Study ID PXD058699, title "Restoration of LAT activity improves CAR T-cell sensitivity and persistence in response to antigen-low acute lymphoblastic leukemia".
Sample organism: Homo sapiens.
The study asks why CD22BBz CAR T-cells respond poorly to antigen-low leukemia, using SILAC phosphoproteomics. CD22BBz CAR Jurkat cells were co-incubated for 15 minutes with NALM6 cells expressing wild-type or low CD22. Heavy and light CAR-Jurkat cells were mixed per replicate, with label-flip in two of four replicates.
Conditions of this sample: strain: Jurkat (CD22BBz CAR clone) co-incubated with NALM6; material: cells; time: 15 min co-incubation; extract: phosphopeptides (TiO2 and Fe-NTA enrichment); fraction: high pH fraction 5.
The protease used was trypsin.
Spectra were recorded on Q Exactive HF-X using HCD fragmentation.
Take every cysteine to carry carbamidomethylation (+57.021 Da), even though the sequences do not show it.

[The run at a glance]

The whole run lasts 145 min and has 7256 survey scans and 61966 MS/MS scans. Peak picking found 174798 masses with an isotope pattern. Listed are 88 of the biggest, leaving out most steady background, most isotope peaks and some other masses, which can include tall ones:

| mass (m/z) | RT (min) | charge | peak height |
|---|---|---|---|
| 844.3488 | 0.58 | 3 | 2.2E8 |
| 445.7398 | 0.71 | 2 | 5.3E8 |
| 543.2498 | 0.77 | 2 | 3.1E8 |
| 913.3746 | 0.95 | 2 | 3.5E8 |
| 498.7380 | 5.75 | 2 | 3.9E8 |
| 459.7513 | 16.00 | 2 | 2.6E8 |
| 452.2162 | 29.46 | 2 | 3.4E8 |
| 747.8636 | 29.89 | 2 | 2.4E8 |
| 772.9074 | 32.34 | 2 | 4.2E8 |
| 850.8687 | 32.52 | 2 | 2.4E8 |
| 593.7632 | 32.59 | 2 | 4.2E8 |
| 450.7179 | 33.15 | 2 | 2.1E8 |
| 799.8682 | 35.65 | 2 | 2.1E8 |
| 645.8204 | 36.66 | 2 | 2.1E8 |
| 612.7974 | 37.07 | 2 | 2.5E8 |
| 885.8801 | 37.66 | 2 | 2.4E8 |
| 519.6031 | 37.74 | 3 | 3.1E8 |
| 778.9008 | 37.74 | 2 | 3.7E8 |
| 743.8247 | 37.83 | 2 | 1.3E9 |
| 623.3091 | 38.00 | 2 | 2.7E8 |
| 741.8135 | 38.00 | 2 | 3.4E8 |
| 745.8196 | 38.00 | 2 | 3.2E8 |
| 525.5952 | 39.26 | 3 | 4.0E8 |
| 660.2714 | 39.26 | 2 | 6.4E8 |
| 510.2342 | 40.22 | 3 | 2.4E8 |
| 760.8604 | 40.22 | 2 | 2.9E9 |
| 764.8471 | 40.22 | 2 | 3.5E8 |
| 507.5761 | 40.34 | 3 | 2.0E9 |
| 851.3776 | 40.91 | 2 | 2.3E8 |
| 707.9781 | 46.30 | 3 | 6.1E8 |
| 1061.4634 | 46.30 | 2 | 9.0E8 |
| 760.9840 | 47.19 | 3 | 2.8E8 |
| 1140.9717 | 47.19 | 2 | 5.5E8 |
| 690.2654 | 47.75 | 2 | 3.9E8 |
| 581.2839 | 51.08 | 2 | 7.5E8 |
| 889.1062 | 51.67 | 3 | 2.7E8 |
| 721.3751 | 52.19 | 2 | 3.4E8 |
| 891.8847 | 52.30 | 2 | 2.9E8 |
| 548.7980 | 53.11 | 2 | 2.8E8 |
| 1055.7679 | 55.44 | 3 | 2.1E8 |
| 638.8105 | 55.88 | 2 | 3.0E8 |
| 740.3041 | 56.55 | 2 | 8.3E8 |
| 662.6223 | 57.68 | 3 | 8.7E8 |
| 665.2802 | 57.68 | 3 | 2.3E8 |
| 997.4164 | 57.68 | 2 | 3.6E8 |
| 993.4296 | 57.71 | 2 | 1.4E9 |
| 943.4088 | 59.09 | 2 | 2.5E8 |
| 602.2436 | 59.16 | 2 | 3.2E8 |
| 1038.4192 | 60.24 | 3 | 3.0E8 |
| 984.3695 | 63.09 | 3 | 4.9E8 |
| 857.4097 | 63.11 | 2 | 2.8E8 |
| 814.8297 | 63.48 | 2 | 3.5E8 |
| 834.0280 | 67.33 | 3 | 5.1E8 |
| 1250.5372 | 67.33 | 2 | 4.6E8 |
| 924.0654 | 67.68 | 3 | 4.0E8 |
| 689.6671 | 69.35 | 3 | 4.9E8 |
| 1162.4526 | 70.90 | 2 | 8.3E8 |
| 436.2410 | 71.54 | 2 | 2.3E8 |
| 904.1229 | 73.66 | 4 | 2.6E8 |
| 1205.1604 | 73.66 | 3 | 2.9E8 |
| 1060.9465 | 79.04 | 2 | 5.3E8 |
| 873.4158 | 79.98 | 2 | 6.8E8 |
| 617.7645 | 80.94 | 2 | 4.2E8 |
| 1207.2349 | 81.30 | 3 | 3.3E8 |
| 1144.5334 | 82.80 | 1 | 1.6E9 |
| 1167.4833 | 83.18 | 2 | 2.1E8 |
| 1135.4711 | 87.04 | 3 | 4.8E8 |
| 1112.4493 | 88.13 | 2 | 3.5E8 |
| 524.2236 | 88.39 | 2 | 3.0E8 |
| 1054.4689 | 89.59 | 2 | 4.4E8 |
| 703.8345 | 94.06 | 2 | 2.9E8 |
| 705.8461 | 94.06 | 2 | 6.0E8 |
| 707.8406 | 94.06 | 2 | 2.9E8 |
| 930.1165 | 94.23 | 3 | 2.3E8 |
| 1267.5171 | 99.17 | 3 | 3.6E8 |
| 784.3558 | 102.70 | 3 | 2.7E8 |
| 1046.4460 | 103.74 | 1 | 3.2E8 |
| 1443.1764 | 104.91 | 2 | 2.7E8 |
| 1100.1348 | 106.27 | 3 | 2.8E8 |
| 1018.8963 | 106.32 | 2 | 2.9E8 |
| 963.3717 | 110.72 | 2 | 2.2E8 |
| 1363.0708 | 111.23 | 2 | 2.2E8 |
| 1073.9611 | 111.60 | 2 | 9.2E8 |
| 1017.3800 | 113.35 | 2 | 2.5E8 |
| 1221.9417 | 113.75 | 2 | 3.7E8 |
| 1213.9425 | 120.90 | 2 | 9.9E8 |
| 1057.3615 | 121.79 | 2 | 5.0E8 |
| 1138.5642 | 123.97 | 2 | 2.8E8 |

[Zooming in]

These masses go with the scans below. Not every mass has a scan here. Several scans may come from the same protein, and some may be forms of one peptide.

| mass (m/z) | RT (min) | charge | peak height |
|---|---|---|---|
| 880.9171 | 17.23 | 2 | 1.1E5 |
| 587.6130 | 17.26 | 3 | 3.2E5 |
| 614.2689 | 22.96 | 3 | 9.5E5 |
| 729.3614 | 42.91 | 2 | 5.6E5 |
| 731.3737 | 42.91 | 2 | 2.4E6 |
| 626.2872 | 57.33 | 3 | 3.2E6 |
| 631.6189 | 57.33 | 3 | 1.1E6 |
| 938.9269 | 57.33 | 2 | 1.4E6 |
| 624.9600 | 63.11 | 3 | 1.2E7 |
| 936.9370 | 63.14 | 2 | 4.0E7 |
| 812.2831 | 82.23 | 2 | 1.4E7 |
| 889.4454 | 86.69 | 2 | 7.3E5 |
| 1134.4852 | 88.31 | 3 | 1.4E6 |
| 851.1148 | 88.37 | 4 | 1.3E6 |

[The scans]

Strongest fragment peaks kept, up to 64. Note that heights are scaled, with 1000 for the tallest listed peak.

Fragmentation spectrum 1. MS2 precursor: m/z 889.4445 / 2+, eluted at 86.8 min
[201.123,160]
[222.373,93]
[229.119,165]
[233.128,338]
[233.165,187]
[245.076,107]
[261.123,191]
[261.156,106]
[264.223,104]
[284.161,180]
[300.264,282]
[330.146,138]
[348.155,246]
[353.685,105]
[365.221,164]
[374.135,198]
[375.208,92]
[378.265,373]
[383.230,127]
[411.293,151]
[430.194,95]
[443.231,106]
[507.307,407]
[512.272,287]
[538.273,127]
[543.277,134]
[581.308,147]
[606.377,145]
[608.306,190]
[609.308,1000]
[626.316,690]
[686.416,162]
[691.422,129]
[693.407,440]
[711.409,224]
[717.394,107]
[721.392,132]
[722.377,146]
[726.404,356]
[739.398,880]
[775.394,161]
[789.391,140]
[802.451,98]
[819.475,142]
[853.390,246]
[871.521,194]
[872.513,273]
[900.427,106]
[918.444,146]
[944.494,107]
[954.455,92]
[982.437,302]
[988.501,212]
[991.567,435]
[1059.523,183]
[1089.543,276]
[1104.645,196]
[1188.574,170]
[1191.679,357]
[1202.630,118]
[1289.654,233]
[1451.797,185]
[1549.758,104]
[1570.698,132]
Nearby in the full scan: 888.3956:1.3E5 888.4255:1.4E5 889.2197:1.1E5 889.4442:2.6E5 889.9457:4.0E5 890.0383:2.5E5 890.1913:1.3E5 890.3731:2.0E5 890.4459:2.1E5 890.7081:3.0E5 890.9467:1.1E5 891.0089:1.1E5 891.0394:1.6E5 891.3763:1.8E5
Peaks accounted for:
* 201.12 = a2
* 229.12 = b2
* 330.15 = int PYS-H2O
* 348.16 = int PYS
* 691.42 = y6-H3PO4
* 726.40 = y13-H3PO4 2+
* 775.39 = y13 2+
* 789.39 = y6
* 819.48 = y7-H3PO4
* 900.43 = y7-NH3
* 988.50 = y8
* 991.57 = y9-H3PO4
* 1089.54 = y9
* 1104.65 = y10-H3PO4
* 1191.68 = y11-H3PO4
* 1202.63 = y10
* 1289.65 = y11
* 1451.80 = y13-H3PO4
* 1549.76 = y13
Sequences that fit:
  VEPYSLTAQQSS[Phospho]LIR[Label:13C(6)], probability 70%
  VEPYSLTAQQS[Phospho]SLIR[Label:13C(6)], probability 25%

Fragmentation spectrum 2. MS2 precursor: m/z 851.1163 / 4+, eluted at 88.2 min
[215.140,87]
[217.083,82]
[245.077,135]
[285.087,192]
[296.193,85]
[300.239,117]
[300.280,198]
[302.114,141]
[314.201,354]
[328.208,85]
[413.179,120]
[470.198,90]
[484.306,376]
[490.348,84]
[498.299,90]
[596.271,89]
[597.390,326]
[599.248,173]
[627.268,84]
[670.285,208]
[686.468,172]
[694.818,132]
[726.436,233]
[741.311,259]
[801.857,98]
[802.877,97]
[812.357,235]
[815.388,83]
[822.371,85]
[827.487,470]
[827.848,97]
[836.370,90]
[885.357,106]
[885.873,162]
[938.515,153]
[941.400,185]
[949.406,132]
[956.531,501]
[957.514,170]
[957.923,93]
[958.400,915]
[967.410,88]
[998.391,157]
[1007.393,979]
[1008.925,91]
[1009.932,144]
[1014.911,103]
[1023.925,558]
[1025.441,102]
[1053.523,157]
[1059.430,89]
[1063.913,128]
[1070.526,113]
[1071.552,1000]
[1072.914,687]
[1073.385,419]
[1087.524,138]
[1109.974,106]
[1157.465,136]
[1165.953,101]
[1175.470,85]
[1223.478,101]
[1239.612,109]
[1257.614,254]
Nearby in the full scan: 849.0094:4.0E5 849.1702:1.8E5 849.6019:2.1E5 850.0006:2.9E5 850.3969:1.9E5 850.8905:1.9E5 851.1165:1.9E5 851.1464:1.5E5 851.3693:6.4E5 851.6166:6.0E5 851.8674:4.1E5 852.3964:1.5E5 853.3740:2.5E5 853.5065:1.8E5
Peaks accounted for:
* 217.08 = int TD
* 245.08 = int DE
* 296.19 = y2-H2O
* 302.11 = int WD
* 314.20 = y2
* 413.18 = b4
* 470.20 = b5
* 484.31 = y4
* 597.39 = y5
* 599.25 = b6
* 670.29 = b7
* 694.82 = b14-H3PO4 2+
* 726.44 = y6
* 741.31 = b8
* 812.36 = b9
* 827.49 = y7
* 827.85 = b16 2+
* 836.37 = b17-H3PO4 2+
* 885.36 = b17 2+
* 938.52 = y8-H2O
* 941.40 = b10
* 956.53 = y8
* 958.40 = b19-H3PO4 2+
* 998.39 = b19-H2O 2+
* 1007.39 = b19 2+
* 1023.93 = b20-H3PO4 2+
* 1053.52 = y9-H2O
* 1063.91 = b20-H2O 2+
* 1071.55 = y9
* 1072.91 = b20 2+
* 1157.47 = b12
* 1165.95 = b21 2+
* 1223.48 = b22 2+
* 1239.61 = y10-H2O
* 1257.61 = y10
Sequences that fit:
  SSTHGEAAAETDS[Phospho]R[Label:13C(6)]PADEDMWDETELGLYK[Label:2H(4)], probability 85%
  SSTHGEAAAET[Phospho]DSR[Label:13C(6)]PADEDMWDETELGLYK[Label:2H(4)], probability 15%

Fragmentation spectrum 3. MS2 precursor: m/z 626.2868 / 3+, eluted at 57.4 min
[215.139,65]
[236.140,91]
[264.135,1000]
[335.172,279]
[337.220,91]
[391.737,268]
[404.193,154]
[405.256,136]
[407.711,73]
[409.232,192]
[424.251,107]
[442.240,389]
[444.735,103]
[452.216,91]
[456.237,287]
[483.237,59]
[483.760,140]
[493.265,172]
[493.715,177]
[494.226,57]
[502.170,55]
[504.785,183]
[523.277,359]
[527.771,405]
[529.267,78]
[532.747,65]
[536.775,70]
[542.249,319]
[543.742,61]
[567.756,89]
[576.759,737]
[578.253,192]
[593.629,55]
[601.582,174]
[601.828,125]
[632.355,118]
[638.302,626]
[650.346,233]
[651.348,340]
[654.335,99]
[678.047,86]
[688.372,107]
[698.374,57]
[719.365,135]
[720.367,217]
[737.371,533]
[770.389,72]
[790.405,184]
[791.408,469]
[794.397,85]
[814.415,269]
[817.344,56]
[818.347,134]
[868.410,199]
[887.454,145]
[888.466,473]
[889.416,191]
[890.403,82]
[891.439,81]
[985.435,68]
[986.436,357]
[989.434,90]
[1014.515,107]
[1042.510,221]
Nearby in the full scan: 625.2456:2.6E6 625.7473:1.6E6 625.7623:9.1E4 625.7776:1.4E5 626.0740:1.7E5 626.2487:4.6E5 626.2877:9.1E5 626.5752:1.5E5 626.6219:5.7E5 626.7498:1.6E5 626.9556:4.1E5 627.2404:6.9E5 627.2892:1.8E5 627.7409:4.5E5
Peaks accounted for:
* 215.14 = a2
* 405.26 = b3
* 407.71 = b8-H3PO4 2+
* 409.23 = y3
* 456.24 = b9-H3PO4 2+
* 483.24 = y8 2+
* 523.28 = y4
* 593.63 = precursor-H3PO4 3+
* 638.30 = y5
* 688.37 = b6
* 719.37 = y6-H2O
* 737.37 = y6
* 814.42 = b8-H3PO4
* 868.41 = y7
* 1042.51 = b10-H3PO4
Sequences that fit:
  IER[Label:13C(6)]PGEGS[Phospho]PMVDNPMR[Label:13C(6)], probability 99%

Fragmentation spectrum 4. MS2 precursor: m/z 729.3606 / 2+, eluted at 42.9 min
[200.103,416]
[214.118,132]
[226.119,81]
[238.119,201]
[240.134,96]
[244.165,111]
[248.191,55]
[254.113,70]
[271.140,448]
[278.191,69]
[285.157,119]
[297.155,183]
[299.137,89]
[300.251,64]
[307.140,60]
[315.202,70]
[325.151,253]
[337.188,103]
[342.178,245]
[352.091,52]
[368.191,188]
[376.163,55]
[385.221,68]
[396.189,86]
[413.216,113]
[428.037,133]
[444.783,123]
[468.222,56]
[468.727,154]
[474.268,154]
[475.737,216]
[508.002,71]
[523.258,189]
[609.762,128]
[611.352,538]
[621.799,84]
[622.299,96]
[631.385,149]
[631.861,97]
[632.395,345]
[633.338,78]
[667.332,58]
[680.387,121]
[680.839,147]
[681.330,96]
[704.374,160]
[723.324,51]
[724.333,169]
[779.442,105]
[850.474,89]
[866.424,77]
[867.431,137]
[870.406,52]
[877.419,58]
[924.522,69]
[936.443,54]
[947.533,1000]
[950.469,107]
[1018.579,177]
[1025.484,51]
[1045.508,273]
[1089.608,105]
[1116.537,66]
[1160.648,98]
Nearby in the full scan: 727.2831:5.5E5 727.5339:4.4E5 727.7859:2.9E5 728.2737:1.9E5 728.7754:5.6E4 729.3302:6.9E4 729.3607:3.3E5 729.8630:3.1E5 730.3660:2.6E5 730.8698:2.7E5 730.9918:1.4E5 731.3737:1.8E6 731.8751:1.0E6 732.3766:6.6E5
Peaks accounted for:
* 200.10 = b2
* 214.12 = int AAA
* 240.13 = int AAP
* 244.17 = y2
* 254.11 = b3-NH3
* 271.14 = b3
* 297.16 = int PAQ
* 315.20 = y3
* 325.15 = b4-NH3
* 342.18 = b4
* 368.19 = int PAQA
* 385.22 = a5
* 396.19 = b5-NH3
* 413.22 = b5
* 474.27 = y10-H3PO4 2+
* 523.26 = y10 2+
* 611.35 = y6
* 779.44 = y8-H3PO4
* 850.47 = y9-H3PO4
* 877.42 = y8
* 947.53 = y10-H3PO4
* 1045.51 = y10
* 1089.61 = y12-H3PO4
* 1116.54 = y11
* 1160.65 = y13-H3PO4
Sequences that fit:
  AQAAAPAS[Phospho]VPAQAPK, probability 99%

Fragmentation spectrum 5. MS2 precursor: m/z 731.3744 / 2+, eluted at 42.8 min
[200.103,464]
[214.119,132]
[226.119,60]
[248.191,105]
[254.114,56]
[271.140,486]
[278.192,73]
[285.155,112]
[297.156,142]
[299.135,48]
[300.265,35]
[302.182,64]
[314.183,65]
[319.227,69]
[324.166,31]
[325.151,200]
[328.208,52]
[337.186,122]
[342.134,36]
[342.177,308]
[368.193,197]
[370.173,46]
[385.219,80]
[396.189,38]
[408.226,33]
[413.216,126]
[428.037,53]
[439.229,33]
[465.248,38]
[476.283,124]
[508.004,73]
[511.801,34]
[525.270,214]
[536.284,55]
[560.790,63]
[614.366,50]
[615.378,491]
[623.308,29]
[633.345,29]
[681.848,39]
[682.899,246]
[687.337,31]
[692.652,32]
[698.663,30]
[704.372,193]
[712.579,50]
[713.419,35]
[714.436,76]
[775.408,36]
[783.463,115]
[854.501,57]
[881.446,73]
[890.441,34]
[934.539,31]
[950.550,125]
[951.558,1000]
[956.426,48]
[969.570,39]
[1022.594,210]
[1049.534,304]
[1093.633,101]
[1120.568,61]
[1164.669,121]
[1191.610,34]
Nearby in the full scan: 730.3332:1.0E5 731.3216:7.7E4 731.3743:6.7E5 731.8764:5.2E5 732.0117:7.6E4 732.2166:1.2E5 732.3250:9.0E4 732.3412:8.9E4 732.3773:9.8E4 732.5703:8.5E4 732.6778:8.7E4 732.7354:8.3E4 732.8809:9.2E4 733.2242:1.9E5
Against scan 4, this peptide measures about 4.03 Da heavier. Shared peaks include that scan's b2, b3, b4 and b5. Moved by the same mass: scan 4's y2 to 248.19, y3 to 319.23, y6 to 615.38, y8 to 881.45, y10 to 1049.53.
Peaks accounted for:
* 200.10 = b2
* 214.12 = int AAA
* 248.19 = y2
* 254.11 = b3-NH3
* 271.14 = b3
* 297.16 = int PAQ
* 314.18 = a4
* 319.23 = y3
* 324.17 = b4-H2O
* 325.15 = b4-NH3
* 342.18 = b4
* 368.19 = int PAQA
* 385.22 = a5
* 396.19 = b5-NH3
* 413.22 = b5
* 465.25 = int PAQAP
* 476.28 = y10-H3PO4 2+
* 511.80 = y11-H3PO4 2+
* 525.27 = y10 2+
* 560.79 = y11 2+
* 615.38 = y6
* 623.31 = y13-NH3 2+
* 687.34 = y14-NH3 2+
* 783.46 = y8-H3PO4
* 854.50 = y9-H3PO4
* 881.45 = y8
* 951.56 = y10-H3PO4
* 1022.59 = y11-H3PO4
* 1049.53 = y10
* 1093.63 = y12-H3PO4
* 1120.57 = y11
* 1164.67 = y13-H3PO4
* 1191.61 = y12
Sequences that fit:
  AQAAAPAS[Phospho]VPAQAPK[Label:2H(4)], probability 99%

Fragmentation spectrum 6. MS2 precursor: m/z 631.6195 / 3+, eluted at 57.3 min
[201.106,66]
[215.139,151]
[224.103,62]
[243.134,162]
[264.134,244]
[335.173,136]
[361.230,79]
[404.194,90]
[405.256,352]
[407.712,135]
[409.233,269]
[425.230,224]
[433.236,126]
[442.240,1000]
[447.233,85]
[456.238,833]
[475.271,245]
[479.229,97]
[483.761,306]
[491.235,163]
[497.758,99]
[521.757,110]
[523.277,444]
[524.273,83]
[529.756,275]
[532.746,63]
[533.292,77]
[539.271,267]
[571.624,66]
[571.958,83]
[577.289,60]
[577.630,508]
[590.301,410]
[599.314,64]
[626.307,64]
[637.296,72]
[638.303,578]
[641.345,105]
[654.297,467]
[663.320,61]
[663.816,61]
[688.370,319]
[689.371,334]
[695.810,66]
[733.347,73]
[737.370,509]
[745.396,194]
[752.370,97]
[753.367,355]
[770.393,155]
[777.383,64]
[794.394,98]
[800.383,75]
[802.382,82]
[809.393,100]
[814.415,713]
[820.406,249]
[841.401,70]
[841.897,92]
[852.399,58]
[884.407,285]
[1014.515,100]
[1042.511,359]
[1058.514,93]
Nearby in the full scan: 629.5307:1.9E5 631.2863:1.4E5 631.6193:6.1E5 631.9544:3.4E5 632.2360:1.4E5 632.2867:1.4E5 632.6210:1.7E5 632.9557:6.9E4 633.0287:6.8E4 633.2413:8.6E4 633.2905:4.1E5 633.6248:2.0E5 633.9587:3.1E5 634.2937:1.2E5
Against scan 3, this peptide measures about 16.00 Da heavier. The peaks in common include scan 3's b3 and b6. Moved by the same mass: that scan's y3 to 425.23, y4 to 539.27, y5 to 654.30, y6 to 753.37, y7 to 884.41.
Peaks accounted for:
* 215.14 = a2
* 243.13 = b2
* 361.23 = y3-CH4SO
* 405.26 = b3
* 407.71 = b8-H3PO4 2+
* 425.23 = y3
* 456.24 = b9-H3PO4 2+
* 475.27 = y4-CH4SO
* 491.24 = y8 2+
* 521.76 = b10-H3PO4 2+
* 539.27 = y4
* 590.30 = y5-CH4SO
* 654.30 = y5
* 688.37 = b6
* 689.37 = y6-CH4SO
* 695.81 = y13-H3PO4 2+
* 745.40 = b7
* 753.37 = y6
* 814.42 = b8-H3PO4
* 820.41 = y7-CH4SO
* 841.40 = y15-H3PO4 2+
* 841.90 = y15-H3PO4 2+ isotope
* 884.41 = y7
* 1042.51 = b10-H3PO4
Sequences that fit:
  IER[Label:13C(6)]PGEGS[Phospho]PMVDNPM[Oxidation]R[Label:13C(6)], probability 50%
  IER[Label:13C(6)]PGEGS[Phospho]PM[Oxidation]VDNPMR[Label:13C(6)], probability 45%

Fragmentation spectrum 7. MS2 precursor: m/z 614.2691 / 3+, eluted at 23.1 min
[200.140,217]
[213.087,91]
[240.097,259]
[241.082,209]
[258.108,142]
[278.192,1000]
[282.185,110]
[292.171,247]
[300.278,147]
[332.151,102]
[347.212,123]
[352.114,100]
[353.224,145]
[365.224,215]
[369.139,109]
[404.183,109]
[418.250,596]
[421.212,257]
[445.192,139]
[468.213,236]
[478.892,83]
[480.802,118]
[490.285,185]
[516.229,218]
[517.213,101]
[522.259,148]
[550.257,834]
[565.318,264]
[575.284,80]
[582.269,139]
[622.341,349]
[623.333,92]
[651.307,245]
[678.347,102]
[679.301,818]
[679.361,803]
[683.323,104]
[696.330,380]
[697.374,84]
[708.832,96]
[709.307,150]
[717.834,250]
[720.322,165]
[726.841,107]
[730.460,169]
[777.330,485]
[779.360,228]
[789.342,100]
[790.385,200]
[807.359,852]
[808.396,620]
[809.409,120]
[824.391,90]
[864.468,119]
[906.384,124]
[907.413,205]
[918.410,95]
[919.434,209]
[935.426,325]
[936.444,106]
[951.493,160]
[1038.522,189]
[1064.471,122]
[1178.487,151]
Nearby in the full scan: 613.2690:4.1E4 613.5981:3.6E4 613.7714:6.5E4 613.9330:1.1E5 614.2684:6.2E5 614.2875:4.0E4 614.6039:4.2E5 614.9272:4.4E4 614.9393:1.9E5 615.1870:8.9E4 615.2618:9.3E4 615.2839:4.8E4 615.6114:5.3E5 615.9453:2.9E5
Peaks accounted for:
* 240.10 = int EQ-H2O
* 258.11 = int EQ
* 278.19 = y2
* 292.17 = b2
* 332.15 = y5 2+
* 347.21 = y3-H3PO4
* 404.18 = b6 2+
* 418.25 = y4-H3PO4
* 421.21 = b3
* 445.19 = y3
* 468.21 = b7 2+
* 516.23 = y4
* 517.21 = y13 3+
* 522.26 = a4
* 550.26 = b4
* 565.32 = y5-H3PO4
* 622.34 = y6-H3PO4
* 651.31 = a5
* 679.30 = b5
* 679.36 = y7-H3PO4
* 720.32 = y6
* 779.36 = a6
* 789.34 = b6-H2O
* 807.36 = b6
* 906.38 = y8
* 935.43 = b7
* 1064.47 = b8
Sequences that fit:
  R[Label:13C(6)]EEEEQQEGGFAS[Phospho]PR[Label:13C(6)], probability 99%

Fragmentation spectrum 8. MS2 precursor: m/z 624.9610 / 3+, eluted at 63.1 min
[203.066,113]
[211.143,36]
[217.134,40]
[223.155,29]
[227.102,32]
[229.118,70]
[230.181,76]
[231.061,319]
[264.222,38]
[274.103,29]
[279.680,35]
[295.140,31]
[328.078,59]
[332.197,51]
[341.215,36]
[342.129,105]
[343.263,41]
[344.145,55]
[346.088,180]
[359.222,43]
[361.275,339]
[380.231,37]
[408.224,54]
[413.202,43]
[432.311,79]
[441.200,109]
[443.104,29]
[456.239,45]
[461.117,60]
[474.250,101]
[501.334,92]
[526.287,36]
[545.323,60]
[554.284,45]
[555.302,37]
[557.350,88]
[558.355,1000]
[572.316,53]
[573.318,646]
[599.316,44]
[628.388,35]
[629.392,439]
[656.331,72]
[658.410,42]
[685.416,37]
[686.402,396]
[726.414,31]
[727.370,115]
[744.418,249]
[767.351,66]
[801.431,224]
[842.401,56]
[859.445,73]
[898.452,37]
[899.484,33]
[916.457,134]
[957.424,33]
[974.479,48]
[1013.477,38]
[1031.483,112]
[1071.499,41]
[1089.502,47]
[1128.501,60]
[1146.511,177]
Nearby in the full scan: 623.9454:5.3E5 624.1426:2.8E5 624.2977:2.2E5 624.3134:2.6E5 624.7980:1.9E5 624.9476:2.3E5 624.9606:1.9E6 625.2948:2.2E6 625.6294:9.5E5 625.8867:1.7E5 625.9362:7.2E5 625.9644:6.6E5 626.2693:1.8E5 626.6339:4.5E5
Peaks accounted for:
* 203.07 = int DD-CO
* 211.14 = int PL
* 227.10 = int PE
* 229.12 = b4-NH3 2+
* 230.18 = b2
* 231.06 = int DD
* 264.22 = y2
* 279.68 = y6-H3PO4 2+
* 341.22 = b3-H2O
* 342.13 = int PED
* 343.26 = y3-H2O
* 344.15 = int EDV
* 346.09 = int DDD
* 359.22 = b3
* 361.28 = y3
* 432.31 = y4
* 441.20 = int PEDV
* 456.24 = b4-H2O
* 461.12 = int DDDD
* 474.25 = b4
* 501.33 = y5-H3PO4
* 545.32 = a5
* 554.28 = int PEDVL
* 555.30 = b5-H2O
* 558.36 = y6-H3PO4
* 573.32 = b5
* 599.32 = y5
* 629.39 = y7-H3PO4
* 656.33 = y6
* 658.41 = a6
* 686.40 = b6
* 727.37 = y7
* 744.42 = y8-H3PO4
* 801.43 = b7
* 842.40 = y8
* 859.45 = y9-H3PO4
* 898.45 = b8-H2O
* 916.46 = b8
* 957.42 = y9
* 974.48 = y10-H3PO4
* 1013.48 = b9-H2O
* 1031.48 = b9
* 1089.50 = y11-H3PO4
* 1128.50 = b10-H2O
* 1146.51 = b10
Sequences that fit:
  K[Label:2H(4)]PEDVLDDDDAGS[Phospho]APLK[Label:2H(4)], probability 99%

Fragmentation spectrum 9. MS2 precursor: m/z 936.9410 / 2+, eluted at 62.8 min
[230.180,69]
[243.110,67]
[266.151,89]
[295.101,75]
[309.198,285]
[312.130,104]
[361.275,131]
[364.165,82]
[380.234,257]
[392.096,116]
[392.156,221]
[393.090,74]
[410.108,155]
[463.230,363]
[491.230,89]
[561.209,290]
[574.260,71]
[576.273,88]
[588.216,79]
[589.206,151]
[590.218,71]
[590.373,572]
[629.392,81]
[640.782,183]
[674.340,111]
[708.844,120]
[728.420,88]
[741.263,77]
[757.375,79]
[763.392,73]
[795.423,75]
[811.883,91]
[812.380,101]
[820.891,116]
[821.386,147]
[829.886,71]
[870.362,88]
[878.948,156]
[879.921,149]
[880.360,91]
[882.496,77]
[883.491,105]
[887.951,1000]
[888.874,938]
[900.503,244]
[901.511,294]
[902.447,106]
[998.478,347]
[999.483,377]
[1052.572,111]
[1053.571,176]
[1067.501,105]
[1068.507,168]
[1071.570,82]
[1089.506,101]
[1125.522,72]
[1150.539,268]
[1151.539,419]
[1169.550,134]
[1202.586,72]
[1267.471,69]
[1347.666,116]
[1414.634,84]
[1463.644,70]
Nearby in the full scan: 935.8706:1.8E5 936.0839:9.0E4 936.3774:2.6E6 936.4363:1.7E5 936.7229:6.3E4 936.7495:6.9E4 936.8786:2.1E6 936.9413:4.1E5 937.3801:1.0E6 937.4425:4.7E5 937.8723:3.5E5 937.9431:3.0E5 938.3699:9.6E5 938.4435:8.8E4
Peaks accounted for:
* 230.18 = b2
* 361.28 = y3
* 629.39 = y7-H3PO4
* 708.84 = y14-H3PO4 2+
* 887.95 = precursor-H3PO4 2+
* 1089.51 = y11-H3PO4
* 1202.59 = y12-H3PO4
* 1414.63 = b14-H3PO4
Sequences that fit:
  K[Label:2H(4)]PEDVLDDDDAGS[Phospho]APLK[Label:2H(4)], probability 85%

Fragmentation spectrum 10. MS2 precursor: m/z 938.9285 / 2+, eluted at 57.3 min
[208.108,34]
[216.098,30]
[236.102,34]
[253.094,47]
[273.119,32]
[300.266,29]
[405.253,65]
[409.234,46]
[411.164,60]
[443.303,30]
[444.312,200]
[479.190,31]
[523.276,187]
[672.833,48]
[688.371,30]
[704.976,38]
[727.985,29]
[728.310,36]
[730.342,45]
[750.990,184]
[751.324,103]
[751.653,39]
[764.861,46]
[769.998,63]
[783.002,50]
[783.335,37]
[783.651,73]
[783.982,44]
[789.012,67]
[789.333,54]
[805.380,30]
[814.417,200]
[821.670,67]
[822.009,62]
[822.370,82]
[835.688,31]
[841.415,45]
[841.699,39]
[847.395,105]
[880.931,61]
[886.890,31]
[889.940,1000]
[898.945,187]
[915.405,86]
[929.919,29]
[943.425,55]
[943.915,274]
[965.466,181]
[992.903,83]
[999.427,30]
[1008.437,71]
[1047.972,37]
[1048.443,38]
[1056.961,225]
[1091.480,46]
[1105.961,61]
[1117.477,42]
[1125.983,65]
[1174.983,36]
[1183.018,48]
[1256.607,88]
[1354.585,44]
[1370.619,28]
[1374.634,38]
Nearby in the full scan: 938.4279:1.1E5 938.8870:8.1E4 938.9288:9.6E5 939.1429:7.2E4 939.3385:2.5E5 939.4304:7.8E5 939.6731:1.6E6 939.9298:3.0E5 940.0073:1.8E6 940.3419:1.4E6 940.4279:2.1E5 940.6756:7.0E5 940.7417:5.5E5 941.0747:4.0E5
The same neutral mass as scan 3, in a different charge state and at about the same time. Shared peaks include scan 3's b3, b6, y3 and y4.
Peaks accounted for:
* 405.25 = b3
* 409.23 = y3
* 523.28 = y4
* 688.37 = b6
* 783.34 = b14 2+
* 814.42 = b8-H3PO4
* 889.94 = precursor-H3PO4 2+
* 929.92 = precursor-H2O 2+
* 965.47 = y8
* 1256.61 = b12-H3PO4
* 1354.59 = b12
* 1374.63 = y13-H3PO4
Sequences that fit:
  IER[Label:13C(6)]PGEGS[Phospho]PMVDNPMR[Label:13C(6)], probability 85%

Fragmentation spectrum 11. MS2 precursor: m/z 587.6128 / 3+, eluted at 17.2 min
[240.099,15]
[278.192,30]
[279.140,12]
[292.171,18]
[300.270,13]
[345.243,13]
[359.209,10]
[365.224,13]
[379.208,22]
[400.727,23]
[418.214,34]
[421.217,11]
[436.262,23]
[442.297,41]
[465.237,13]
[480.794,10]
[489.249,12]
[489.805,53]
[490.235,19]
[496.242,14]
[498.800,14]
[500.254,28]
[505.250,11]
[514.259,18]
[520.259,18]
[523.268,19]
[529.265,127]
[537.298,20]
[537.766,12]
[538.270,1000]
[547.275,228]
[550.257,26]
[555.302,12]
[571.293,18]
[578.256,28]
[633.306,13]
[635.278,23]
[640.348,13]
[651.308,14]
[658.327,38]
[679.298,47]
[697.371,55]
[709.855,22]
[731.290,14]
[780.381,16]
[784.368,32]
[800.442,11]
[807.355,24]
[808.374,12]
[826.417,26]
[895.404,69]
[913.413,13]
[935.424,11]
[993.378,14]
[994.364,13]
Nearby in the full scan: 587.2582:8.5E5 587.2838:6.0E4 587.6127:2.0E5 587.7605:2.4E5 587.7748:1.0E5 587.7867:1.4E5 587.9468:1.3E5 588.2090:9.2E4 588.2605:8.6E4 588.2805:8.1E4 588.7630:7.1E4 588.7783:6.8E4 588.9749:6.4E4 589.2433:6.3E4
Relative to scan 7, the neutral mass is about 79.97 Da lighter. Recurring here: that scan's b2, b3, b4, b5, b6, b7 and y2. Shifted by that mass: that scan's y3 to 365.22, y4 to 436.26, y6 to 640.35, y8 to 826.42.
Peaks accounted for:
* 278.19 = y2
* 292.17 = b2
* 365.22 = y3
* 421.22 = b3
* 436.26 = y4
* 550.26 = b4
* 640.35 = y6
* 651.31 = a5
* 679.30 = b5
* 697.37 = y7
* 807.36 = b6
* 826.42 = y8
* 935.42 = b7
Sequences that fit:
  R[Label:13C(6)]EEEEQQEGGFASPR[Label:13C(6)], probability 90%

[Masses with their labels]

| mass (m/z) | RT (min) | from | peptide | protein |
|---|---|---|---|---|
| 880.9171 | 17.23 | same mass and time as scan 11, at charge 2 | R[Label:13C(6)]EEEEQQEGGFASPR[Label:13C(6)] | UHRF1 |
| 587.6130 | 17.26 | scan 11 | R[Label:13C(6)]EEEEQQEGGFASPR[Label:13C(6)] | UHRF1 |
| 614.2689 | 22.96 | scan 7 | R[Label:13C(6)]EEEEQQEGGFAS[Phospho]PR[Label:13C(6)] | UHRF1 |
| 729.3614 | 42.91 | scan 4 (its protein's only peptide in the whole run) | AQAAAPAS[Phospho]VPAQAPK | RPL29 (rests on one peptide) |
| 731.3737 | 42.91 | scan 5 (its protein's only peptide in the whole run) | AQAAAPAS[Phospho]VPAQAPK[Label:2H(4)] | RPL29 (rests on one peptide) |
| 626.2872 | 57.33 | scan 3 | IER[Label:13C(6)]PGEGS[Phospho]PMVDNPMR[Label:13C(6)] | UHRF1 |
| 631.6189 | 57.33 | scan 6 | IER[Label:13C(6)]PGEGS[Phospho]PMVDNPM[Oxidation]R[Label:13C(6)] (site uncertain) | UHRF1 |
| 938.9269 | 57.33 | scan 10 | IER[Label:13C(6)]PGEGS[Phospho]PMVDNPMR[Label:13C(6)] | UHRF1 |
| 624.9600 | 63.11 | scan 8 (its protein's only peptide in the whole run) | K[Label:2H(4)]PEDVLDDDDAGS[Phospho]APLK[Label:2H(4)] | BSG (rests on one peptide) |
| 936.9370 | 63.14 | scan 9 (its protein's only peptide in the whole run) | K[Label:2H(4)]PEDVLDDDDAGS[Phospho]APLK[Label:2H(4)] | BSG (rests on one peptide) |
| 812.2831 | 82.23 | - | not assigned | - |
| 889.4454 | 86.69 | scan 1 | VEPYSLTAQQSS[Phospho]LIR[Label:13C(6)] (site uncertain) | UHRF1 |
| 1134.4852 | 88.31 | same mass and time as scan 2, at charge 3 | SSTHGEAAAETDS[Phospho]R[Label:13C(6)]PADEDMWDETELGLYK[Label:2H(4)] (site uncertain) | UHRF1 |
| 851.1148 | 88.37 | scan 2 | SSTHGEAAAETDS[Phospho]R[Label:13C(6)]PADEDMWDETELGLYK[Label:2H(4)] (site uncertain) | UHRF1 |

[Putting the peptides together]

- Scans 1, 2, 3, 6, 7, 10 and 11: 4 peptides of E3 ubiquitin-protein ligase UHRF1 (UHRF1, Q96T88). These scans cover residues 107-136, 280-295, 627-641 and 671-685 of its 793 residues.